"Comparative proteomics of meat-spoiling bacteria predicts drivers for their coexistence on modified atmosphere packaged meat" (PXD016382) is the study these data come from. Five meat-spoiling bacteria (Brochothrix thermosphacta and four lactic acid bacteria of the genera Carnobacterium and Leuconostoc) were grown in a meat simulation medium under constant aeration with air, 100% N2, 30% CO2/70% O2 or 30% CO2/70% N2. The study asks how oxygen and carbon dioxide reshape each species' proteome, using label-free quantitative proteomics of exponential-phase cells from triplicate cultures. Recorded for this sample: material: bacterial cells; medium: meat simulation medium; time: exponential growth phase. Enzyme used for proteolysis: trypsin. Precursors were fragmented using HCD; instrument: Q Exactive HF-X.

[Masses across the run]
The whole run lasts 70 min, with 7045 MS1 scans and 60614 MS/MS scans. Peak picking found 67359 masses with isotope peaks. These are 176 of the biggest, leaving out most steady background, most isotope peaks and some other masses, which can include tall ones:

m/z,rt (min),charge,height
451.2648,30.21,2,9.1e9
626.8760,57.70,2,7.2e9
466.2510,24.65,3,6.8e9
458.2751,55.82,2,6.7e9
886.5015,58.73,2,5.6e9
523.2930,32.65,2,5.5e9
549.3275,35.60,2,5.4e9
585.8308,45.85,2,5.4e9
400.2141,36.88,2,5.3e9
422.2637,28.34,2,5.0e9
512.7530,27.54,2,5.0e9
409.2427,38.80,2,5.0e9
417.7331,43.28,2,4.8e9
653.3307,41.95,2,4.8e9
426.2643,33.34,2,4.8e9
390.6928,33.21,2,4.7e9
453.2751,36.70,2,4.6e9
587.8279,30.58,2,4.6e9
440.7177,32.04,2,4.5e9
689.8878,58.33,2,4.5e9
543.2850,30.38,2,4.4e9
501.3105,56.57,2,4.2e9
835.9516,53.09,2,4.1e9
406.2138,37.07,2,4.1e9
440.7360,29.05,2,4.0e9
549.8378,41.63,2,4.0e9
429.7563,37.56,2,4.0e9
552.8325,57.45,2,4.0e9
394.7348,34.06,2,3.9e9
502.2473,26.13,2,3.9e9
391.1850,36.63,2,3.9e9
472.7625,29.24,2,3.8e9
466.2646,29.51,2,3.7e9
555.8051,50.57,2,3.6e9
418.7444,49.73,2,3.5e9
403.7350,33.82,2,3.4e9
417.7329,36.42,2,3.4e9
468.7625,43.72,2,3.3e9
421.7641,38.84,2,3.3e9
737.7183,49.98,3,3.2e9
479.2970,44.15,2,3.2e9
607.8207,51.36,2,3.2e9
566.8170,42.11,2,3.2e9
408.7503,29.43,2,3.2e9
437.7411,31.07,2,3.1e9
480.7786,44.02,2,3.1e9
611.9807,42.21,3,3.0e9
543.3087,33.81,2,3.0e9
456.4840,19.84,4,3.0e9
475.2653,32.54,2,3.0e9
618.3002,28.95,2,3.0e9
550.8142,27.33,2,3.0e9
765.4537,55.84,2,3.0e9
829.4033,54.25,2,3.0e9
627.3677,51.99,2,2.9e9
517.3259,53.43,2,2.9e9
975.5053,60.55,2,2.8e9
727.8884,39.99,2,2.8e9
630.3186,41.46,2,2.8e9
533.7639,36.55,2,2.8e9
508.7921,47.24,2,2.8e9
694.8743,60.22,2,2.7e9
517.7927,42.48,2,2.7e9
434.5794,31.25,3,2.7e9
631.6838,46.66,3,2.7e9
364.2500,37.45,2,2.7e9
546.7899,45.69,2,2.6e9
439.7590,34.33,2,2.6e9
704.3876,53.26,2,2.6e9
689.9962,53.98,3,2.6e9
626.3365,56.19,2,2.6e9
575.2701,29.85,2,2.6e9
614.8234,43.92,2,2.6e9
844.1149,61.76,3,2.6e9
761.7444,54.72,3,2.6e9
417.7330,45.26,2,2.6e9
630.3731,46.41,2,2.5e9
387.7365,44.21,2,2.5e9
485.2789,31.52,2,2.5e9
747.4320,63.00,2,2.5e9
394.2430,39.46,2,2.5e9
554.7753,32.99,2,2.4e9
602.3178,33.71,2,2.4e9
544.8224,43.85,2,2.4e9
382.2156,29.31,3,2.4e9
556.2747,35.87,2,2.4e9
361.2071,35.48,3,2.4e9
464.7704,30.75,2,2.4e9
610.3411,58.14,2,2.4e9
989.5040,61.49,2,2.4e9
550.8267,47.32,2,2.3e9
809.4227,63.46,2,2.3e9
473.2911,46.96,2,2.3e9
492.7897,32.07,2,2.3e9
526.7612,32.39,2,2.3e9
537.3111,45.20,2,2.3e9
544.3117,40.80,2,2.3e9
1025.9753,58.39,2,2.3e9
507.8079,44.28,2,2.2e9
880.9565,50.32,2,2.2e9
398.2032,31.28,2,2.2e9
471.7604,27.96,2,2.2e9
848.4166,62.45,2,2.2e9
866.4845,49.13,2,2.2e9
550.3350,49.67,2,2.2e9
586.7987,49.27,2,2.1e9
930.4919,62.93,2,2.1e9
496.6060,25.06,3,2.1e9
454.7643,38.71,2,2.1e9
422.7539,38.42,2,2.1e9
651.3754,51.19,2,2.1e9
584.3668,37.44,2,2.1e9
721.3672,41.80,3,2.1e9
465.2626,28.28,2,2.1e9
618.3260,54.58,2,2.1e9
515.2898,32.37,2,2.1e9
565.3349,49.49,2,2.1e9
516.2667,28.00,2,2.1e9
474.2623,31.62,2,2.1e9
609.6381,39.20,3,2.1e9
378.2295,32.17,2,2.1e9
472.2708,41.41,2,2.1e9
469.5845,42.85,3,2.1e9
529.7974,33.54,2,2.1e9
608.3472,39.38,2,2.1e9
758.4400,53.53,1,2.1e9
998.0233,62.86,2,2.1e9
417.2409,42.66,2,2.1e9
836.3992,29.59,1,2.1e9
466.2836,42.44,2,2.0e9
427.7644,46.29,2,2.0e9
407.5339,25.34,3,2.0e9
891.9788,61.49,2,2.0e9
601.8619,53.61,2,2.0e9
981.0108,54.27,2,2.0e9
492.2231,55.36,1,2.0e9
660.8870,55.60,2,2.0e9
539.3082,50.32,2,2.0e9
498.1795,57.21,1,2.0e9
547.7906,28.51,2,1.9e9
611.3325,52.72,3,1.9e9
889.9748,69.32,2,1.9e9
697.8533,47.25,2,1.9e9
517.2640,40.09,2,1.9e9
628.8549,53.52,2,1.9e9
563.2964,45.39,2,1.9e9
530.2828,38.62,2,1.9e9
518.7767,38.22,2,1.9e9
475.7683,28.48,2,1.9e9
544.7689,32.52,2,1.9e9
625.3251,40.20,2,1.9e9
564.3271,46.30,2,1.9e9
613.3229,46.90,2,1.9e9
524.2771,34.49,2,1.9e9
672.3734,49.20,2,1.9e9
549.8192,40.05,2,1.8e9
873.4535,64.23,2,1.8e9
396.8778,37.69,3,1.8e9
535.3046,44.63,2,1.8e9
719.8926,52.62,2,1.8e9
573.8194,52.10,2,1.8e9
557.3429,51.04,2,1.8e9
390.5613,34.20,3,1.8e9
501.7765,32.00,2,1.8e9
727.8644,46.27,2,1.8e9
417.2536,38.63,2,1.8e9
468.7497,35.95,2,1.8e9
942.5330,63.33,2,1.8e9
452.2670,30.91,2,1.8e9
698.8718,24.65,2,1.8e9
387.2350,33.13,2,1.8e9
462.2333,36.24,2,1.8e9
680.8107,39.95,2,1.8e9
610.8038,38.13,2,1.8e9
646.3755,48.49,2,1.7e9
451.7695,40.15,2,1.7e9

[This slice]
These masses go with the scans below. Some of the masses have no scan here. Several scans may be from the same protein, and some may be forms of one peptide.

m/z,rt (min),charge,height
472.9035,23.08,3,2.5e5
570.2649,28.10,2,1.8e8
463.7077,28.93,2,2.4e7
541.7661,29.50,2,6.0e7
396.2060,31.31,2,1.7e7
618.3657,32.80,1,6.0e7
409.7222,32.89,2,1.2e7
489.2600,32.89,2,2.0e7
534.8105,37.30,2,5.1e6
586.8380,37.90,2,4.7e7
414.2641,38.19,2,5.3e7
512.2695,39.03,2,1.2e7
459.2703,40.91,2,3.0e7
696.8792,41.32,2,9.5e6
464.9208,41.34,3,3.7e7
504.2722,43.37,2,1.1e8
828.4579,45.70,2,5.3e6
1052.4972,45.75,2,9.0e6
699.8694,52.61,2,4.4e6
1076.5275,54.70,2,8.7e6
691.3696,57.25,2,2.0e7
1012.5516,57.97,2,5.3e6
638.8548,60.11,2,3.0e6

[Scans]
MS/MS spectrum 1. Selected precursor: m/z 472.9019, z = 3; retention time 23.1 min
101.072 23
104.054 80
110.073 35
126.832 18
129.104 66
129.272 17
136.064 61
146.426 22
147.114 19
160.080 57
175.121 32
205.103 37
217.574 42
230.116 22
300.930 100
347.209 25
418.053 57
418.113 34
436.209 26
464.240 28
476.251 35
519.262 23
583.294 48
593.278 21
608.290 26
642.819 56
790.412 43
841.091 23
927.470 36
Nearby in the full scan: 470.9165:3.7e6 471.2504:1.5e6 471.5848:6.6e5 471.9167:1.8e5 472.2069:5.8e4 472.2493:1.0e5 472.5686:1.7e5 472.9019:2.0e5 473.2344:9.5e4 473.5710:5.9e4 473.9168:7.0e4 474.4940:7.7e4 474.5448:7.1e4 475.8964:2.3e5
Peak annotations: 101.072 (immonium Q), 104.054 (immonium M), 110.073 (immonium H), 175.121 (y1+), 205.103 (a2+), 230.116 (y4-NH3++), 347.209 (y3+), 464.240 (y8++), 476.251 (y4+), 519.262 (y9-H2O++), 583.294 (y10-H2O++), 642.819 (y11++), 790.412 (y7+), 927.470 (y8+)
ID: MTQQHSNIETAR as its M+1 isotope
Confidence: 0.99
Next best: none found
Source protein: GTPase HflX (hflX, A0A9Q3XSJ8)

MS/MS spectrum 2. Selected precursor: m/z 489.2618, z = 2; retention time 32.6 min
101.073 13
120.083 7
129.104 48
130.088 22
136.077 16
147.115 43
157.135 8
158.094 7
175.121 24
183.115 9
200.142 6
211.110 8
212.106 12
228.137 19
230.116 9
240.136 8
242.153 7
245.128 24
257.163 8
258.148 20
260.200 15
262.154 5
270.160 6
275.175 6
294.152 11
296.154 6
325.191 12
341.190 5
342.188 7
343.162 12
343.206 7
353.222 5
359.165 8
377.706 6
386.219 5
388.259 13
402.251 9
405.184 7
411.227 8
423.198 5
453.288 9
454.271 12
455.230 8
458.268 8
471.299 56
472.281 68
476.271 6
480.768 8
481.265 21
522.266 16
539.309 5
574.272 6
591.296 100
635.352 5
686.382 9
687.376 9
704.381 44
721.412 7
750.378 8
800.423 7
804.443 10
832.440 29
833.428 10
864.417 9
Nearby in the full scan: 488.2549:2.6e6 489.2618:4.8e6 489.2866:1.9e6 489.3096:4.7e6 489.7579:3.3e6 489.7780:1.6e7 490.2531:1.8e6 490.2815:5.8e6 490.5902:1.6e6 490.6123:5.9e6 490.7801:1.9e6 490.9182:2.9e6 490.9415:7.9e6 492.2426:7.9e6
Peak annotations: 129.104 (y1-H2O+), 130.088 (y1-NH3+), 147.115 (y1+), 200.142 (a2+), 211.110 (b2-NH3+), 228.137 (b2+), 294.152 (y2+), 343.162 (b3+), 405.184 (y3-H2O+), 423.198 (y3+), 458.268 (y4-CH4SO+), 522.266 (y4+), 635.352 (y5+), 686.382 (y6-CH4SO+), 750.378 (y6+), 800.423 (y7-CH4SO+), 864.417 (y7+)
ID: LNDIVEM[Oxidation]K
Confidence: 0.90
Next best: none found
Source protein: DUF951 domain-containing protein (C122C_0776, A0A9Q3SZF6)
Further peaks fit a co-eluting peptide: RTAFDLQK/2 at m/z 489.78, with 275.175 (y2+), 388.259 (y3+), 476.271 (b4+), 591.296 (b5+), 704.381 (b6+), 832.440 (b7+)

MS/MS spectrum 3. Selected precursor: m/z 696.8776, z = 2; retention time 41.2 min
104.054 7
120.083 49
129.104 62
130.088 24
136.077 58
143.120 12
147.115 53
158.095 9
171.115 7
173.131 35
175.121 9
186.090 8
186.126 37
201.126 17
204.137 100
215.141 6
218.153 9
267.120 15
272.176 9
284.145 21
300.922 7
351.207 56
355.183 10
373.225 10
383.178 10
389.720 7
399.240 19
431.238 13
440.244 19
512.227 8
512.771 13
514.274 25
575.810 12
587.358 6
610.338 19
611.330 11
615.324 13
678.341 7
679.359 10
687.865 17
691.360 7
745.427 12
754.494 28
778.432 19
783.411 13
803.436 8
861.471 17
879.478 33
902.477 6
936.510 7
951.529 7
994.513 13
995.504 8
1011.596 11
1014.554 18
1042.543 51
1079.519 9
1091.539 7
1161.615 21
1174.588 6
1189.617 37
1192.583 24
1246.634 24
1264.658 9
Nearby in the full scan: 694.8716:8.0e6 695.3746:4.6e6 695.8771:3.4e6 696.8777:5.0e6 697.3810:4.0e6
Peak annotations: 120.083 (immonium F), 129.104 (y1-H2O+), 130.088 (y1-NH3+), 136.077 (immonium Y), 147.115 (y1+), 186.126 (y2-H2O+), 204.137 (y2+), 215.141 (a2+), 351.207 (y3+), 389.720 (b7++), 399.240 (b3+), 431.238 (b8-H2O++), 440.244 (b8++), 512.771 (b9-H2O++), 514.274 (y4+), 575.810 (y10++), 610.338 (b5+), 615.324 (y5+), 687.865 (prec-H2O++), 778.432 (b7+), 783.411 (y7+), 861.471 (b8-H2O+), 879.478 (b8+), 994.513 (y9+), 1014.554 (a9+), 1042.543 (b9+), 1161.615 (a10+), 1189.617 (b10+), 1246.634 (b11+)
ID: LERPNPATYFGK
Confidence: 0.99
Next best: none found
Source protein: GTPase HflX (hflX, A0A9Q3XSJ8)

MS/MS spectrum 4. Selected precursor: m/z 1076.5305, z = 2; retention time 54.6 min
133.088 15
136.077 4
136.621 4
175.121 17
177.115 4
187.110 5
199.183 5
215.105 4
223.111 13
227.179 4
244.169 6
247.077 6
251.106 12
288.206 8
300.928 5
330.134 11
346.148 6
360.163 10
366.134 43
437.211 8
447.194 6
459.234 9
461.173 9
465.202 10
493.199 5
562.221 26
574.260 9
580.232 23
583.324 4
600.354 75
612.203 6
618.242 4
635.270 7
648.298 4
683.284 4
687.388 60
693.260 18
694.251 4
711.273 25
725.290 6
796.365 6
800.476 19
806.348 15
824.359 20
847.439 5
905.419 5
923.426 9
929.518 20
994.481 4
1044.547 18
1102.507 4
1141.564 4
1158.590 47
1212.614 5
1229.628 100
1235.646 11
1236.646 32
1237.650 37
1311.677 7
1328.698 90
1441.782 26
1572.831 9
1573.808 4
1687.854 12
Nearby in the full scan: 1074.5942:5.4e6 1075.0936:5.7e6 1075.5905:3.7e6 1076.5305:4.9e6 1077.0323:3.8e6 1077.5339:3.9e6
Peak annotations: 136.077 (immonium Y), 175.121 (y1+), 187.110 (int DV-CO), 215.105 (int DV), 223.111 (a2+), 247.077 (int DM), 251.106 (b2+), 288.206 (y2+), 330.134 (int DVD), 346.148 (int VDM), 360.163 (int DMI), 366.134 (b3+), 437.211 (a4+), 447.194 (b4-H2O+), 459.234 (int VDMI), 461.173 (int DVDM), 465.202 (b4+), 493.199 (int YDVD), 562.221 (b5-H2O+), 580.232 (b5+), 583.324 (y5-NH3+), 600.354 (y5+), 683.284 (a6+), 687.388 (y6+), 693.260 (b6-H2O+), 711.273 (b6+), 796.365 (a7+), 800.476 (y7+), 806.348 (b7-H2O+), 824.359 (b7+), 905.419 (b8-H2O+), 923.426 (b8+), 929.518 (y8+), 1044.547 (y9+), 1141.564 (y10-NH3+), 1158.590 (y10+), 1229.628 (y11+), 1311.677 (y12-NH3+), 1328.698 (y12+), 1441.782 (y13+), 1572.831 (y14+), 1687.854 (y15+)
ID: SYDVDMIVANDELSPSQIR
Confidence: 0.99
Next best: none found
Source protein: GTPase HflX (hflX, A0A9Q3XSJ8)

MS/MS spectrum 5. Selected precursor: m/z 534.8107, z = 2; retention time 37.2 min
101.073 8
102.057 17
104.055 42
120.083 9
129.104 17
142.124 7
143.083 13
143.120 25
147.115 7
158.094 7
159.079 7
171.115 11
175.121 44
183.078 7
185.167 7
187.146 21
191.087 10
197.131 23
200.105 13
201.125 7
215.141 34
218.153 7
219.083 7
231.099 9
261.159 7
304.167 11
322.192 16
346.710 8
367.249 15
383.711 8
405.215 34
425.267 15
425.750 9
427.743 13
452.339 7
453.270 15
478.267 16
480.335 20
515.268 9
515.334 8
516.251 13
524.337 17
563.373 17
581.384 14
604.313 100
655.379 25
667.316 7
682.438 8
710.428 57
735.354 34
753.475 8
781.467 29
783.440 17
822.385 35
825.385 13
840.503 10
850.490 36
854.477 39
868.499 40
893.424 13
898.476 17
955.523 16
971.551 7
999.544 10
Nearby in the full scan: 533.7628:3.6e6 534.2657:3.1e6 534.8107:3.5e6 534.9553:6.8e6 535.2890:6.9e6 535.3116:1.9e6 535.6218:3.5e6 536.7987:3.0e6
Peak annotations: 101.073 (immonium Q), 104.055 (immonium M), 158.094 (y1-NH3+), 175.121 (y1+), 187.146 (a2+), 197.131 (b2-H2O+), 215.141 (b2+), 383.711 (y6-NH3++), 425.267 (y3+), 427.743 (y7++), 478.267 (y8++), 524.337 (y4+), 655.379 (y5+), 783.440 (y6+), 854.477 (y7+), 955.523 (y8+)
ID: ITAQMVHIR
Confidence: 0.99
Next best: none found
Source protein: GTPase HflX (hflX, A0A9Q3XSJ8)
Further peaks fit a co-eluting peptide: RPIITEASMAQTER/3 at m/z 534.95, with 304.167 (y2+), 367.249 (b3+), 405.215 (y3+), 480.335 (b4+), 581.384 (b5+), 604.313 (y5+), 710.428 (b6+), 735.354 (y6+), 781.467 (b7+), 822.385 (y7+), 868.499 (b8+), 893.424 (y8+), 999.544 (b9+)

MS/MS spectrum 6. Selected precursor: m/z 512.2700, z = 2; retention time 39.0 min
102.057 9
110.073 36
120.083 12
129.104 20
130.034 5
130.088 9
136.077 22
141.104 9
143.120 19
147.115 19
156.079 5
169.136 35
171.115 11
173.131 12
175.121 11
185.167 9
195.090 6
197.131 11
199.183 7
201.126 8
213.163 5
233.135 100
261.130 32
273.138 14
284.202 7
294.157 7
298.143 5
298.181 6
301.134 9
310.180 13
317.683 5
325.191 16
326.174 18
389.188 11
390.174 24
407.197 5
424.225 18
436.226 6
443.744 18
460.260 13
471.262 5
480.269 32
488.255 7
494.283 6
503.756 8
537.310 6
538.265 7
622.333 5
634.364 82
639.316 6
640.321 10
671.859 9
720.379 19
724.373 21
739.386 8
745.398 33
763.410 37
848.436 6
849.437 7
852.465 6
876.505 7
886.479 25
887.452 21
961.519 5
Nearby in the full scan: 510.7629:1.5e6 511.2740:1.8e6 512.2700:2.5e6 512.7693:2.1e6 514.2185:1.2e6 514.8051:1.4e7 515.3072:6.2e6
Peak annotations: 102.057 (immonium E), 129.104 (y1-H2O+), 130.088 (y1-NH3+), 136.077 (immonium Y), 147.115 (y1+), 197.131 (b2-CH4SO+), 233.135 (a2+), 261.130 (b2+), 310.180 (y2+), 317.683 (y5++), 325.191 (int PLN), 326.174 (b3-CH4SO+), 390.174 (b3+), 407.197 (y3-NH3+), 424.225 (y3+), 480.269 (prec-CH4SO++), 488.255 (int PLNY), 503.756 (prec-NH3++), 537.310 (y4+), 634.364 (y5+), 745.398 (y6-H2O+), 763.410 (y6+)
ID: M[Oxidation]IEPLNYK
Confidence: 0.99
Next best: none found
Source protein: DUF951 domain-containing protein (C122C_0776, A0A9Q3SZF6)

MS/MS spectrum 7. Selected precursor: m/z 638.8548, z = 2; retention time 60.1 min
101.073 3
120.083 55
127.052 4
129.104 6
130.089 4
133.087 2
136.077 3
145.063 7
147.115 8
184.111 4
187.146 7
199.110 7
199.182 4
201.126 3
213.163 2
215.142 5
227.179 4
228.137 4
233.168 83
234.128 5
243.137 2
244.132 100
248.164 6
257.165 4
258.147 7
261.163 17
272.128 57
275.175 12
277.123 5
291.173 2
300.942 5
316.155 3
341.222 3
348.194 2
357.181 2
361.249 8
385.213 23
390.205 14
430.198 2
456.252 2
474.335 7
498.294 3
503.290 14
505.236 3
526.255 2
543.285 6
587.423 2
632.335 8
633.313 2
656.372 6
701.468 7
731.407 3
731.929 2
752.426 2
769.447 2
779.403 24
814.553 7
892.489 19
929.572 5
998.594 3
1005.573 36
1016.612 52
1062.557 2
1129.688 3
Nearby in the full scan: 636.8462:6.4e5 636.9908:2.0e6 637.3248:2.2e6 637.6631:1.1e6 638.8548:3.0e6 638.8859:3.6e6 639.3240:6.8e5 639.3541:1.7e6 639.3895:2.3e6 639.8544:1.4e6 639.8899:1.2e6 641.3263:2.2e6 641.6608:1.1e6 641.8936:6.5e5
Peak annotations: none
ID: none found

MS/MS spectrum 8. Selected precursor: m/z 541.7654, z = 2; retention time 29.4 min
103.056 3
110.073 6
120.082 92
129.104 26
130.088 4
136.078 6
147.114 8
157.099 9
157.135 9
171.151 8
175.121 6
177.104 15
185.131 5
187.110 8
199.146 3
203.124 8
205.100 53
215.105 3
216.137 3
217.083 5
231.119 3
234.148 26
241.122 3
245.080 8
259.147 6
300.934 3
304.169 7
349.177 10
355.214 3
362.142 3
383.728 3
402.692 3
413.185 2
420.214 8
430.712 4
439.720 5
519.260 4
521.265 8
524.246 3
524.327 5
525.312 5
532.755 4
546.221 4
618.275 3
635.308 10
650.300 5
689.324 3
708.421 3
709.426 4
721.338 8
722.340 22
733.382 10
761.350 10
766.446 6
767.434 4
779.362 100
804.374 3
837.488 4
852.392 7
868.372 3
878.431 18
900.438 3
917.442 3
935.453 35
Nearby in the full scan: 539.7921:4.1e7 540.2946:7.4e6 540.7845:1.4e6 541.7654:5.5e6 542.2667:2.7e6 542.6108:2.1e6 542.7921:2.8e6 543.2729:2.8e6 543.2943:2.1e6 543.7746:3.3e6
Peak annotations: 120.082 (immonium F), 129.104 (y1-H2O+), 130.088 (y1-NH3+), 147.114 (y1+), 157.099 (int GV), 177.104 (a2+), 205.100 (b2+), 216.137 (y2-H2O+), 234.148 (y2+), 304.169 (b3+), 349.177 (y3+), 420.214 (y4+), 430.712 (y9-H2O++), 439.720 (y9++), 521.265 (y5+), 532.755 (prec-H2O++), 618.275 (y6-NH3+), 635.308 (y6+), 722.340 (y7+), 761.350 (y8-H2O+), 779.362 (y8+), 878.431 (y9+), 917.442 (y10-H2O+), 935.453 (y10+)
ID: FGVGSNTADSK
Confidence: 0.99
Next best: none found
Source protein: GTPase HflX (hflX, A0A9Q3XSJ8)

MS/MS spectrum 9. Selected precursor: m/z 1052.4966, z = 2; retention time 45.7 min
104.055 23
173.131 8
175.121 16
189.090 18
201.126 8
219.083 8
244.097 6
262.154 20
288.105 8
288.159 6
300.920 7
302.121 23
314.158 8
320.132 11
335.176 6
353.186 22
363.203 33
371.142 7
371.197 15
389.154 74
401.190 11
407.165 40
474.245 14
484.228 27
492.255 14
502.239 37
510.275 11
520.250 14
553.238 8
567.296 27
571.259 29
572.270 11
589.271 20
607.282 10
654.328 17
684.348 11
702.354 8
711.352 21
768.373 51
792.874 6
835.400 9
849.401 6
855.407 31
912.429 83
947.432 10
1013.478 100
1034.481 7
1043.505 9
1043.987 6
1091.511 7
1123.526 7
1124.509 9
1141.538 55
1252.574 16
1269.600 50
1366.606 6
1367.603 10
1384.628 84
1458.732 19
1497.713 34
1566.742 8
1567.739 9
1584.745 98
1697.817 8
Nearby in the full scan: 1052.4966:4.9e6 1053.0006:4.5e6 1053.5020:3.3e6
Peak annotations: 104.055 (immonium M), 173.131 (int SI-CO), 175.121 (y1+), 189.090 (b2+), 201.126 (int SI), 219.083 (int SM), 244.097 (int DQ), 262.154 (y2+), 288.159 (int SIS), 302.121 (b3-H2O+), 320.132 (b3+), 363.203 (y3+), 389.154 (b4-H2O+), 407.165 (b4+), 492.255 (a5+), 502.239 (b5-H2O+), 510.275 (y4+), 520.250 (b5+), 567.296 (y5+), 589.271 (b6-H2O+), 607.282 (b6+), 654.328 (y6+), 702.354 (b7-H2O+), 711.352 (y7+), 768.373 (y8+), 792.874 (y16++), 835.400 (b8+), 855.407 (y9+), 912.429 (y10+), 1013.478 (y11+), 1043.987 (prec-NH3++), 1091.511 (b10+), 1123.526 (y12-H2O+), 1124.509 (y12-NH3+), 1141.538 (y12+), 1252.574 (y13-NH3+), 1269.600 (y13+), 1366.606 (y14-H2O+), 1367.603 (y14-NH3+), 1384.628 (y14+), 1497.713 (y15+), 1566.742 (y16-H2O+), 1567.739 (y16-H2O+ isotope), 1584.745 (y16+), 1697.817 (y17+)
ID: TSMSISLDQQTGSGGSGFTSR
Confidence: 0.99
Next best: none found
Source protein: GTPase HflX (hflX, A0A9Q3XSJ8)

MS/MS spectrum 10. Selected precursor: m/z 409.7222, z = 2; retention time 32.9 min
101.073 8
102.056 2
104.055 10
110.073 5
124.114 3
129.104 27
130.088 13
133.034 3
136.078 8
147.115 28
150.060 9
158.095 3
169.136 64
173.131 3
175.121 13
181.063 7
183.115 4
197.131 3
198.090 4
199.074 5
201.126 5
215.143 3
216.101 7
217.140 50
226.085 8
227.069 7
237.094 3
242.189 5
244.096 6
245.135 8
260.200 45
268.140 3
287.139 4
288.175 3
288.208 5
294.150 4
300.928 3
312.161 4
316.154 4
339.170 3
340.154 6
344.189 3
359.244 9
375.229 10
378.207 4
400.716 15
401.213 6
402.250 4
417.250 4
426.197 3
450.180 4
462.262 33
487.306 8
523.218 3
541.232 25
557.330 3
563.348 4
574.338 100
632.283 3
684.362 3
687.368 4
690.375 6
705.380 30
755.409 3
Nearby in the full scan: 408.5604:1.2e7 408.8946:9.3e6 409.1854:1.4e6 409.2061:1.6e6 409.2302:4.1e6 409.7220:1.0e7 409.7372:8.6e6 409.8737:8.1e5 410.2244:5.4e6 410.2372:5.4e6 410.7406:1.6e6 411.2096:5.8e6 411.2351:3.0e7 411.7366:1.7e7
Peak annotations: 101.073 (a1+), 129.104 (y1-H2O+), 130.088 (y1-NH3+), 147.115 (y1+), 216.101 (a2+), 226.085 (b2-H2O+), 227.069 (b2-NH3+), 242.189 (y2-H2O+), 244.096 (b2+), 260.200 (y2+), 288.175 (y5++), 316.154 (int DLS), 339.170 (b3-H2O+), 340.154 (b3-NH3+), 375.229 (y3+), 400.716 (prec-H2O++), 462.262 (y4+), 541.232 (b5-H2O+), 690.375 (y6+)
ID: QDLSDLK
Confidence: 0.99
Next best: none found
Source protein: GTPase HflX (hflX, A0A9Q3XSJ8)

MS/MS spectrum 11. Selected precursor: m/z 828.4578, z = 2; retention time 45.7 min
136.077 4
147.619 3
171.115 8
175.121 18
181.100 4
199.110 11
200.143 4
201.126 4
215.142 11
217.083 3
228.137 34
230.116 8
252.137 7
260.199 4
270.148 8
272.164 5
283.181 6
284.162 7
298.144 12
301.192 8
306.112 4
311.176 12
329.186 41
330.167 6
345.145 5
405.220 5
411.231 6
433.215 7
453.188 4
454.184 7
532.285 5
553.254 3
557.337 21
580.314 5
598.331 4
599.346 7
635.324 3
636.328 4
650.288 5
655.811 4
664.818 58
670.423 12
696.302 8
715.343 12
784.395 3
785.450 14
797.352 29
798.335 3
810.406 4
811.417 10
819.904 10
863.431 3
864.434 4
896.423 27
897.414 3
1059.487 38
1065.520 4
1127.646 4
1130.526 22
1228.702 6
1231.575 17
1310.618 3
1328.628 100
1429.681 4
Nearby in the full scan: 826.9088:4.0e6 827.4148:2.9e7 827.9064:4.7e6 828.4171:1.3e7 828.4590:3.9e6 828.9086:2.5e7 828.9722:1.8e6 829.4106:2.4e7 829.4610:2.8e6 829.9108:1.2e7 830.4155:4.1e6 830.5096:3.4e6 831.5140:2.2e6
Peak annotations: none
ID: none found

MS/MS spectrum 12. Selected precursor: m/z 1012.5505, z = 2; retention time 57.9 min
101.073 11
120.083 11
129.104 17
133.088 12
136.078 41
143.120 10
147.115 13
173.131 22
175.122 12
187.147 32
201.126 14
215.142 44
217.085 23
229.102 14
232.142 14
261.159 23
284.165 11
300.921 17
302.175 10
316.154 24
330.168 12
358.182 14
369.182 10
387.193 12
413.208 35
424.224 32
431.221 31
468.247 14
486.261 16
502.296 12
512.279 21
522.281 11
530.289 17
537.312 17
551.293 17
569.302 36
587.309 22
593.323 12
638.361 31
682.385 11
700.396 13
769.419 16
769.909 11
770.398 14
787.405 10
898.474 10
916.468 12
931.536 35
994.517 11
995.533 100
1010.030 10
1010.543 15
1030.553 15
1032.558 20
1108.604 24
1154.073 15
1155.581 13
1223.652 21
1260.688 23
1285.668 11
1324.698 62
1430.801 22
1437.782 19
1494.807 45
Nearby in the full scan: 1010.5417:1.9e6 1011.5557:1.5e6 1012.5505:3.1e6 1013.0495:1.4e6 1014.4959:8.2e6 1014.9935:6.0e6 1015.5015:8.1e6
Peak annotations: 129.104 (y1-H2O+), 136.078 (immonium Y), 147.115 (y1+), 173.131 (int LS-CO), 187.147 (a2+), 201.126 (int LS), 215.142 (b2+), 217.085 (int SE), 261.159 (y2+), 284.165 (b3-H2O+), 302.175 (b3+), 316.154 (int SEV), 330.168 (int LSE), 358.182 (int IPM[Oxidation]), 387.193 (int GITD), 413.208 (b4-H2O+), 424.224 (y3+), 431.221 (b4+), 502.296 (a5+), 512.279 (b5-H2O+), 530.289 (b5+), 537.312 (y4+), 569.302 (b6-H2O+), 587.309 (b6+), 638.361 (y5+), 682.385 (b7-H2O+), 700.396 (b7+), 898.474 (y7+), 916.468 (b9+), 931.536 (y8-CH4SO+), 995.533 (y8+), 1223.652 (y10+), 1324.698 (y11+), 1430.801 (y13-CH4SO+), 1437.782 (y12+), 1494.807 (y13+)
ID: TLSEVGITDIPM[Oxidation]ITIYNK
Confidence: 0.99
Next best: none found
Source protein: GTPase HflX (hflX, A0A9Q3XSJ8)

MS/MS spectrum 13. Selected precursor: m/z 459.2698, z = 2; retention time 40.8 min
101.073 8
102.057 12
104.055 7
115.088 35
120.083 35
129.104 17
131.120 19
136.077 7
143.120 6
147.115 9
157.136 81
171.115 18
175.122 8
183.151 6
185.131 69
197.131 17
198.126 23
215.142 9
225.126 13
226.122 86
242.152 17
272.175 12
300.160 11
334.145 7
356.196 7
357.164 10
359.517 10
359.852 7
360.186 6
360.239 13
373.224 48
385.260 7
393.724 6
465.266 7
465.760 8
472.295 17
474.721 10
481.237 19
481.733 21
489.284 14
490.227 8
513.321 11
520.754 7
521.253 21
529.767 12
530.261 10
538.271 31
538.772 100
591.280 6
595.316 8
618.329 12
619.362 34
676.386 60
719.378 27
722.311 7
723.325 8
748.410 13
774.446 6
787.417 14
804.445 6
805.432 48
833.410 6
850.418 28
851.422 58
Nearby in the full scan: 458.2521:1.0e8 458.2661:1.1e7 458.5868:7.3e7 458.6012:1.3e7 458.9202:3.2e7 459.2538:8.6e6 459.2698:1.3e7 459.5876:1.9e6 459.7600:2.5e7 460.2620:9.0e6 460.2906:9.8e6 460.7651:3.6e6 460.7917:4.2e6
Peak annotations: 101.073 (immonium Q), 136.077 (immonium Y), 175.122 (y1+), 225.126 (b2-NH3+), 242.152 (b2+), 272.175 (y2+), 385.260 (y3+), 513.321 (y4+), 676.386 (y5+), 787.417 (y6-NH3+), 804.445 (y6+)
ID: LQYQLPR
Confidence: 0.90
Next best: none found
Source protein: GTPase HflX (hflX, A0A9Q3XSJ8)
Further peaks fit a co-eluting peptide: LAIPQMTEEGRK/3 at m/z 458.25, with 147.115 (y1+), 185.131 (b2+), 360.239 (y3+), 489.284 (y4+), 618.329 (y5+), 719.378 (y6+), 850.418 (y7+)

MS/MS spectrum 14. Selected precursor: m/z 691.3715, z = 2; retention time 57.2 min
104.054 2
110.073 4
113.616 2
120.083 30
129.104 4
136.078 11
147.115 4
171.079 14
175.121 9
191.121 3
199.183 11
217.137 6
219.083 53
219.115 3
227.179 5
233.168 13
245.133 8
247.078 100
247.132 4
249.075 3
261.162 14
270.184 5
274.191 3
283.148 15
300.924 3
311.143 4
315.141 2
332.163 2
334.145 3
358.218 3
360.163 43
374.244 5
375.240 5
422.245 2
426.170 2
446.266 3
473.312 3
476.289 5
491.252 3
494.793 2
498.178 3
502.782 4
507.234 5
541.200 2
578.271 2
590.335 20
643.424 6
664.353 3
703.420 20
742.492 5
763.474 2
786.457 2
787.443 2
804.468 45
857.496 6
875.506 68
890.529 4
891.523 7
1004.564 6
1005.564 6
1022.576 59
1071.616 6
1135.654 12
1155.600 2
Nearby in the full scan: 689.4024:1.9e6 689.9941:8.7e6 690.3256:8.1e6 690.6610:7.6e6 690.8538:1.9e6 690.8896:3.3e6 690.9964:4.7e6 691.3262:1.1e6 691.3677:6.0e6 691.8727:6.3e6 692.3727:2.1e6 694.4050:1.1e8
Peak annotations: 104.054 (immonium M), 120.083 (immonium F), 175.121 (y1+), 191.121 (int FA-CO), 219.083 (a2+), 219.115 (int FA), 233.168 (int LF-CO), 245.133 (int ML), 247.078 (b2+), 261.162 (int LF), 274.191 (y2+), 360.163 (b3+), 375.240 (y3+), 476.289 (y4+), 502.782 (y9-H2O++), 507.234 (b4+), 578.271 (b5+), 590.335 (y5+), 703.420 (y6+), 786.457 (y7-H2O+), 787.443 (y7-NH3+), 804.468 (y7+), 857.496 (y8-H2O+), 875.506 (y8+), 1004.564 (y9-H2O+), 1005.564 (y9-H2O+ isotope), 1022.576 (y9+), 1135.654 (y10+)
ID: DMLFATLNTTVR
Confidence: 0.99
Next best: none found
Source protein: GTPase HflX (hflX, A0A9Q3XSJ8)

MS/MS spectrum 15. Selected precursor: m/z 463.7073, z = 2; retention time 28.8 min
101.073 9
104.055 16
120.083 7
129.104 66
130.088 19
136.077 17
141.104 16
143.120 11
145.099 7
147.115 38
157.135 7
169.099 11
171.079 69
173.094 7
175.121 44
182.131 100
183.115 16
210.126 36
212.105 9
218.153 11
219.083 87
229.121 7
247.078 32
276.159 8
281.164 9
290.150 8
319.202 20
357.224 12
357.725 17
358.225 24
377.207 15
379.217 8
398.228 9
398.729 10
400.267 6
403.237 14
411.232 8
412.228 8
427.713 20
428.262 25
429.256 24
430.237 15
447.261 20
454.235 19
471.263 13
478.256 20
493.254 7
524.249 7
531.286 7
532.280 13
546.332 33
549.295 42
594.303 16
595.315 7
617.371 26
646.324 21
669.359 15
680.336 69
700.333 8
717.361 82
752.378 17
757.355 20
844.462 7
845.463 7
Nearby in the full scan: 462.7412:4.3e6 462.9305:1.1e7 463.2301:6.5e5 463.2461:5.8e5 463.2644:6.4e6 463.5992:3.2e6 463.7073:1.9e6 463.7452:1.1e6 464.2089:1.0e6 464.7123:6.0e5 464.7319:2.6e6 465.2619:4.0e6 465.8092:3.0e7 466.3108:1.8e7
Peak annotations: 104.055 (immonium M), 129.104 (y1-H2O+), 130.088 (y1-NH3+), 147.115 (y1+), 219.083 (a2+), 247.078 (b2+), 276.159 (y2+), 377.207 (y3+), 478.256 (y4+), 531.286 (y5-H2O+), 549.295 (y5+), 680.336 (y6+)
ID: DMMATTEK
Confidence: 0.99
Next best: none found
Source protein: GTPase HflX (hflX, A0A9Q3XSJ8)

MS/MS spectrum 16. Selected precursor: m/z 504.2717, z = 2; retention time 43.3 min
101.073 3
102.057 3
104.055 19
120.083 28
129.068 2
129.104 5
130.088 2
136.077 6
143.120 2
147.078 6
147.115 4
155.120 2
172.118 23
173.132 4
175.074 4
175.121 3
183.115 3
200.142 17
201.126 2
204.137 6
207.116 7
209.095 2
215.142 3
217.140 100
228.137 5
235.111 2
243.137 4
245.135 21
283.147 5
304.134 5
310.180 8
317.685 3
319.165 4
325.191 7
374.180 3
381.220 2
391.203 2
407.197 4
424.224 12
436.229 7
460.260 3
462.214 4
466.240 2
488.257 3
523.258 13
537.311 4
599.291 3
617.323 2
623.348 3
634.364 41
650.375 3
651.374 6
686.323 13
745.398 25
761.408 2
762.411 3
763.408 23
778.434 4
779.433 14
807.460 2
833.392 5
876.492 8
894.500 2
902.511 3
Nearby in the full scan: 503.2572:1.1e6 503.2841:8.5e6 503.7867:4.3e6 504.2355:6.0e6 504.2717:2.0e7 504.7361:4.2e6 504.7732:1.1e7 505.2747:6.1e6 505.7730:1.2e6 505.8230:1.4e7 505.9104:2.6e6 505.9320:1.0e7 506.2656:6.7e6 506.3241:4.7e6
Compared with scan 6, the neutral mass is about 16.00 Da lighter. Recurring here: scan 6's y1+, y2+, y3+, y4+, y5+, y5++ and y6+. Moved by the same mass: scan 6's b2+ to 245.135, b3+ to 374.180.
Peak annotations: 102.057 (immonium E), 104.055 (immonium M), 129.104 (y1-H2O+), 130.088 (y1-NH3+), 136.077 (immonium Y), 147.115 (y1+), 200.142 (int LN-CO), 215.142 (int IE-CO), 217.140 (a2+), 228.137 (int LN), 243.137 (int IE), 245.135 (b2+), 310.180 (y2+), 317.685 (y5++), 325.191 (int PLN), 374.180 (b3+), 391.203 (int LNY), 407.197 (y3-NH3+), 424.224 (y3+), 488.257 (int PLNY), 537.311 (y4+), 634.364 (y5+), 745.398 (y6-H2O+), 763.408 (y6+), 876.492 (y7+)
ID: MIEPLNYK
Confidence: 0.99
Next best: none found
Source protein: DUF951 domain-containing protein (C122C_0776, A0A9Q3SZF6)
Further peaks fit a co-eluting peptide: SSFYGFDGK/2 at m/z 504.23, with 175.074 (b2+), 204.137 (y2+), 319.165 (y3+), 523.258 (y5+), 686.323 (y6+), 833.392 (y7+)

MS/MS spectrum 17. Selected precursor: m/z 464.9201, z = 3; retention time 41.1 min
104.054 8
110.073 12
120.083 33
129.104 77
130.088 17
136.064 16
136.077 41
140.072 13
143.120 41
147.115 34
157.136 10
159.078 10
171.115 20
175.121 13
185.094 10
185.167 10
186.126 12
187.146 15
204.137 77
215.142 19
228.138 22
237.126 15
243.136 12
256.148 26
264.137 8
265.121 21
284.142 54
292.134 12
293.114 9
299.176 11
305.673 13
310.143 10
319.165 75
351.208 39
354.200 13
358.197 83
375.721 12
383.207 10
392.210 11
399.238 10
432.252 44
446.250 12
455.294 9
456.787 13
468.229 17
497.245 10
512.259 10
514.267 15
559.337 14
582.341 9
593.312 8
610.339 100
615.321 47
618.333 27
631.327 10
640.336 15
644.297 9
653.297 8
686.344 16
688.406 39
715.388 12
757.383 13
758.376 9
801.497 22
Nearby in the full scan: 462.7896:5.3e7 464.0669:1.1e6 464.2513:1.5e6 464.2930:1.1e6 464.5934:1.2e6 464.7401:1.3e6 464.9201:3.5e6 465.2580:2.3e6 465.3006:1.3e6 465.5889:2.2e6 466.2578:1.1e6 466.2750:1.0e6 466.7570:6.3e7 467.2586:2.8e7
Same neutral mass as scan 3, at another charge and at about the same time. Recurring here: scan 3's b3+, b5+, y1+, y2+, y3+, y4+ and y5+.
Peak annotations: 120.083 (immonium F), 129.104 (y1-H2O+), 130.088 (y1-NH3+), 136.077 (immonium Y), 147.115 (y1+), 186.126 (y2-H2O+), 204.137 (y2+), 215.142 (a2+), 243.136 (b2+), 305.673 (b5++), 351.208 (y3+), 354.200 (b6++), 383.207 (y7-H2O++), 392.210 (y7++), 399.238 (b3+), 497.245 (y4-NH3+), 514.267 (y4+), 582.341 (a5+), 593.312 (b5-NH3+), 610.339 (b5+), 615.321 (y5+), 631.327 (y11-H2O++), 640.336 (y11++)
ID: LERPNPATYFGK
Confidence: 0.99
Next best: none found
Source protein: GTPase HflX (hflX, A0A9Q3XSJ8)

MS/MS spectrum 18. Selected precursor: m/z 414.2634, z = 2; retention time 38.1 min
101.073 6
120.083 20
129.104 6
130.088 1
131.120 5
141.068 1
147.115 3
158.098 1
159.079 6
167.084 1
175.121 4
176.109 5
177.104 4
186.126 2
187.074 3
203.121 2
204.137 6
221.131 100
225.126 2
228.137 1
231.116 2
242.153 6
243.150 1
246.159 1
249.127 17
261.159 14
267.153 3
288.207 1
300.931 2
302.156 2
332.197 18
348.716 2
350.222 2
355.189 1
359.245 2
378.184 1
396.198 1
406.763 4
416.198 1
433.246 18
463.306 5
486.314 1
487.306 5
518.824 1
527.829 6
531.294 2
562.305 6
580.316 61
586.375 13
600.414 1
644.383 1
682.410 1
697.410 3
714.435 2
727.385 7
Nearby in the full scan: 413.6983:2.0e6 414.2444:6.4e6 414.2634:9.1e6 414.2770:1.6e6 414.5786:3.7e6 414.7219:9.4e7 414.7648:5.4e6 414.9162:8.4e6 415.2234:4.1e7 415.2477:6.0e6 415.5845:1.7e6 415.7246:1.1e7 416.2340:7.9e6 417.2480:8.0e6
Peak annotations: 101.073 (immonium Q), 175.121 (y1+), 225.126 (b2-NH3+), 242.153 (b2+), 246.159 (y2+), 359.245 (y3+), 487.306 (y4+), 586.375 (y5+), 697.410 (y6-NH3+), 714.435 (y6+)
ID: LQVQLAR
Confidence: 0.90
Next best: none found
Source protein: GTPase HflX (hflX, A0A9Q3XSJ8)
Further peaks fit a co-eluting peptide: TFFTAGGK/2 at m/z 414.72, with 147.115 (y1+), 204.137 (y2+), 249.127 (b2+), 261.159 (y3+), 332.197 (y4+), 396.198 (b3+), 433.246 (y5+), 580.316 (y6+), 727.385 (y7+)

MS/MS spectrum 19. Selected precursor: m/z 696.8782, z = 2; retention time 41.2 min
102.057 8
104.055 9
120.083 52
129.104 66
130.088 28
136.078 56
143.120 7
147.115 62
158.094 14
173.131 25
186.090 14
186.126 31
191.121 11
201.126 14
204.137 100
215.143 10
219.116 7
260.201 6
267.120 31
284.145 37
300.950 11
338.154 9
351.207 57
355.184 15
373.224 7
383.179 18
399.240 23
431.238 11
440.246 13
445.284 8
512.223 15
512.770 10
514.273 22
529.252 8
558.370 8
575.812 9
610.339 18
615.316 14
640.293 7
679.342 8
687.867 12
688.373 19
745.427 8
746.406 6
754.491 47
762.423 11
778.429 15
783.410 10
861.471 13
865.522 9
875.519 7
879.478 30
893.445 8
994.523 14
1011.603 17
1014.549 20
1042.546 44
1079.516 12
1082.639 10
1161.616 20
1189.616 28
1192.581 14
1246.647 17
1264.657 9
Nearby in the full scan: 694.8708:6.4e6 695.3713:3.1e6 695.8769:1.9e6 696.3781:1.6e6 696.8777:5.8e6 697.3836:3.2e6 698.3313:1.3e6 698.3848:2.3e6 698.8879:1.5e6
Same precursor as scan 3 and at about the same time. Recurring here: that scan's b11+, y1+, y2+, y3+, y4+, y5+, y7+ and y10++.
Peak annotations: 102.057 (immonium E), 120.083 (immonium F), 129.104 (y1-H2O+), 130.088 (y1-NH3+), 136.078 (immonium Y), 147.115 (y1+), 186.126 (y2-H2O+), 204.137 (y2+), 215.143 (a2+), 351.207 (y3+), 399.240 (b3+), 431.238 (b8-H2O++), 440.246 (b8++), 512.770 (b9-H2O++), 514.273 (y4+), 575.812 (y10++), 610.339 (b5+), 615.316 (y5+), 687.867 (prec-H2O++), 688.373 (prec-H2O++ isotope), 778.429 (b7+), 783.410 (y7+), 861.471 (b8-H2O+), 879.478 (b8+), 1014.549 (a9+), 1042.546 (b9+), 1161.616 (a10+), 1189.616 (b10+), 1246.647 (b11+)
ID: LERPNPATYFGK
Confidence: 0.99
Next best: none found
Source protein: GTPase HflX (hflX, A0A9Q3XSJ8)

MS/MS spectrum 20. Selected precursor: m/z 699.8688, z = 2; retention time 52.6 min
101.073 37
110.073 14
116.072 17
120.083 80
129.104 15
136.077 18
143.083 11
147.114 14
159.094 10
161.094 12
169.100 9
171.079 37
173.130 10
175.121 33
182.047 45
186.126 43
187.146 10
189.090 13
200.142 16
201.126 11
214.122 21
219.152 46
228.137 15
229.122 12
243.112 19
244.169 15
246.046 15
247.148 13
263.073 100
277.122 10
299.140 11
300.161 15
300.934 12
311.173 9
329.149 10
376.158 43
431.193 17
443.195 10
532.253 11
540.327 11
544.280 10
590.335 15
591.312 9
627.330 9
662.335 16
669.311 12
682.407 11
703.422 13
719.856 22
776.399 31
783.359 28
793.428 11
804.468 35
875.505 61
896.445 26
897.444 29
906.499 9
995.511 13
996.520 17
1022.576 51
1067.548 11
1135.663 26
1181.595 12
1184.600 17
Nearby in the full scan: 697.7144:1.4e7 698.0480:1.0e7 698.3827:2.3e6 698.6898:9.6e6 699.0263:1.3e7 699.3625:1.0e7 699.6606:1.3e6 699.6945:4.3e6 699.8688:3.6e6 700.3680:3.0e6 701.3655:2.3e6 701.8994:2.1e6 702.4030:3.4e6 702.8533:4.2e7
Peak annotations: 120.083 (immonium F), 175.121 (y1+), 263.073 (b2+), 376.158 (b3+), 590.335 (y5+), 703.422 (y6+), 804.468 (y7+), 875.505 (y8+), 1022.576 (y9+), 1135.663 (y10+)
ID: DM[Oxidation]LFATLNTTVR as its M+1 isotope
Confidence: 0.99
Next best: none found
Source protein: GTPase HflX (hflX, A0A9Q3XSJ8)

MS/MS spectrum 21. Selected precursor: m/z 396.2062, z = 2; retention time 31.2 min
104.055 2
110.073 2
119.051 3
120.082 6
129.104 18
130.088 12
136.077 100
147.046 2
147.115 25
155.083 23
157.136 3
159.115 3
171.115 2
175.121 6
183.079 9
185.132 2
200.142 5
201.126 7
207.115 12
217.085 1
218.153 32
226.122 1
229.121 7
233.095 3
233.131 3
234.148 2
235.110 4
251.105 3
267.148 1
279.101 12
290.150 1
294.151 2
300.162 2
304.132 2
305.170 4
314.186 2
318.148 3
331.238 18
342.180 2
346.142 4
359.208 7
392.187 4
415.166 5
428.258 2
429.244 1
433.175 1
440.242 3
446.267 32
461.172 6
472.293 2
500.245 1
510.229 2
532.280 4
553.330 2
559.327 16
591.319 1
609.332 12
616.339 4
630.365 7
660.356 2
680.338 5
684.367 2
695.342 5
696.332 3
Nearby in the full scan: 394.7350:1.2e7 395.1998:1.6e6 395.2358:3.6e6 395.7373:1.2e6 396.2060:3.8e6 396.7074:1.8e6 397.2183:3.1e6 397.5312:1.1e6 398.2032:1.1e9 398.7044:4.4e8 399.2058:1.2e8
Peak annotations: 129.104 (y1-H2O+), 130.088 (y1-NH3+), 136.077 (immonium Y), 147.115 (y1+), 155.083 (a2+), 157.136 (int AL-CO), 183.079 (b2+), 185.132 (int AL), 207.115 (int AY-CO), 235.110 (int AY), 251.105 (int YD-CO), 279.101 (int YD), 300.162 (int DAL), 305.170 (y5++), 318.148 (a3+), 331.238 (y3+), 346.142 (b3+), 428.258 (y4-H2O+), 429.244 (y4-NH3+), 433.175 (a4+), 446.267 (y4+), 461.172 (b4+), 591.319 (y5-H2O+), 609.332 (y5+)
ID: [Gln->pyro-Glu]-QAYDALK
Confidence: 0.55
Next best: [Gln->pyro-Glu]-QAYDLAK (0.35)
The peaks leave doubt about the order of one residue pair.
Source protein: UPF0358 protein BTBSAS_30079 (ylaN, A0A1D2LHW6, Brochothrix thermosphacta), if the peptide is right

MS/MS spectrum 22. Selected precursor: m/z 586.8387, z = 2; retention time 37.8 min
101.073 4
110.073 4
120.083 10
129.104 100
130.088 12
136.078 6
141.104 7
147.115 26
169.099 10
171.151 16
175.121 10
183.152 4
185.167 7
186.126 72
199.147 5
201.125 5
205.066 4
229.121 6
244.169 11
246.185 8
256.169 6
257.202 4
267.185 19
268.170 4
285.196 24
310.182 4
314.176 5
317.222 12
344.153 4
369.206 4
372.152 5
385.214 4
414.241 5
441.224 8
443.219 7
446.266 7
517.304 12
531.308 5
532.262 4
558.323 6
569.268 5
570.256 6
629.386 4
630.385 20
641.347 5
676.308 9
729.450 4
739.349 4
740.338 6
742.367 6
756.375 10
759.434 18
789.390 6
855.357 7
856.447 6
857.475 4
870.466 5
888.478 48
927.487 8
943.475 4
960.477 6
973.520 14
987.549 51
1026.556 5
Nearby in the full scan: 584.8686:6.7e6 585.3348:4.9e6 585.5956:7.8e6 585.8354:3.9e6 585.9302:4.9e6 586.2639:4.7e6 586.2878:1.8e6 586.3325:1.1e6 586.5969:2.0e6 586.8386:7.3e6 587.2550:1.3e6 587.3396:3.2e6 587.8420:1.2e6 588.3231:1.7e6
Peak annotations: 129.104 (y1-H2O+), 130.088 (y1-NH3+), 147.115 (y1+), 169.099 (b2-NH3+), 186.126 (b2+), 201.125 (int VE-CO), 229.121 (int VE), 246.185 (y2+), 257.202 (a3+), 267.185 (b3-H2O+), 268.170 (b3-NH3+), 285.196 (b3+), 314.176 (int ELA), 317.222 (y3+), 385.214 (int LAEA), 414.241 (b4+), 443.219 (int EELA), 446.266 (y4+), 517.304 (y5+), 558.323 (y10++), 630.385 (y6+), 759.434 (y7+), 856.447 (b8+), 870.466 (y8-H2O+), 888.478 (y8+), 927.487 (b9+), 987.549 (y9+), 1026.556 (b10+)
ID: GKVEELAEAVK
Confidence: 0.99
Next best: none found
Source protein: GTPase HflX (hflX, A0A9Q3XSJ8)

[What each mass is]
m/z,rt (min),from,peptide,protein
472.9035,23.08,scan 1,MTQQHSNIETAR as its M+1 isotope,hflX
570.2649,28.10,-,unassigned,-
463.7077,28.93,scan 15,DMMATTEK,hflX
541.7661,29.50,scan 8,FGVGSNTADSK,hflX
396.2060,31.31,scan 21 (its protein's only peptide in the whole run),[Gln->pyro-Glu]-QAYDALK (uncertain),"ylaN, if the peptide is right (rests on one peptide)"
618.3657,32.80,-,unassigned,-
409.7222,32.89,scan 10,QDLSDLK,hflX
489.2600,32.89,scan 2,LNDIVEM[Oxidation]K,DUF951 domain-containing protein (A0A9Q3SZF6)
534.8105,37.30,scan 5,ITAQMVHIR,hflX
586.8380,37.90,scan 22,GKVEELAEAVK,hflX
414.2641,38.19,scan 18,LQVQLAR,hflX
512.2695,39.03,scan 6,M[Oxidation]IEPLNYK,DUF951 domain-containing protein (A0A9Q3SZF6)
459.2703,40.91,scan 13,LQYQLPR,hflX
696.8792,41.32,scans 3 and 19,LERPNPATYFGK,hflX
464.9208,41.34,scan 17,LERPNPATYFGK,hflX
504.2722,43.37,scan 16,MIEPLNYK,DUF951 domain-containing protein (A0A9Q3SZF6)
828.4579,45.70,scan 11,unassigned,-
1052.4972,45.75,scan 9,TSMSISLDQQTGSGGSGFTSR,hflX
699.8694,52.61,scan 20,DM[Oxidation]LFATLNTTVR as its M+1 isotope,hflX
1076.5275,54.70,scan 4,SYDVDMIVANDELSPSQIR,hflX
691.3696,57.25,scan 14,DMLFATLNTTVR,hflX
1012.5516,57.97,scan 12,TLSEVGITDIPM[Oxidation]ITIYNK,hflX
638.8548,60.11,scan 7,unassigned,-

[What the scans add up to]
- Scans 1, 3, 4, 5, 8, 9, 10, 12, 13, 14, 15, 17, 18, 19, 20 and 22: 13 peptides of GTPase HflX (hflX, A0A9Q3XSJ8). These scans cover residues 1-12, 52-93, 125-138, 141-161, 175-190, 229-239, 245-256 and 312-337 of its 432 residues.
- Scans 2, 6 and 16: 2 peptides of DUF951 domain-containing protein (C122C_0776, A0A9Q3SZF6). These scans cover residues 1-16 of its 67 residues.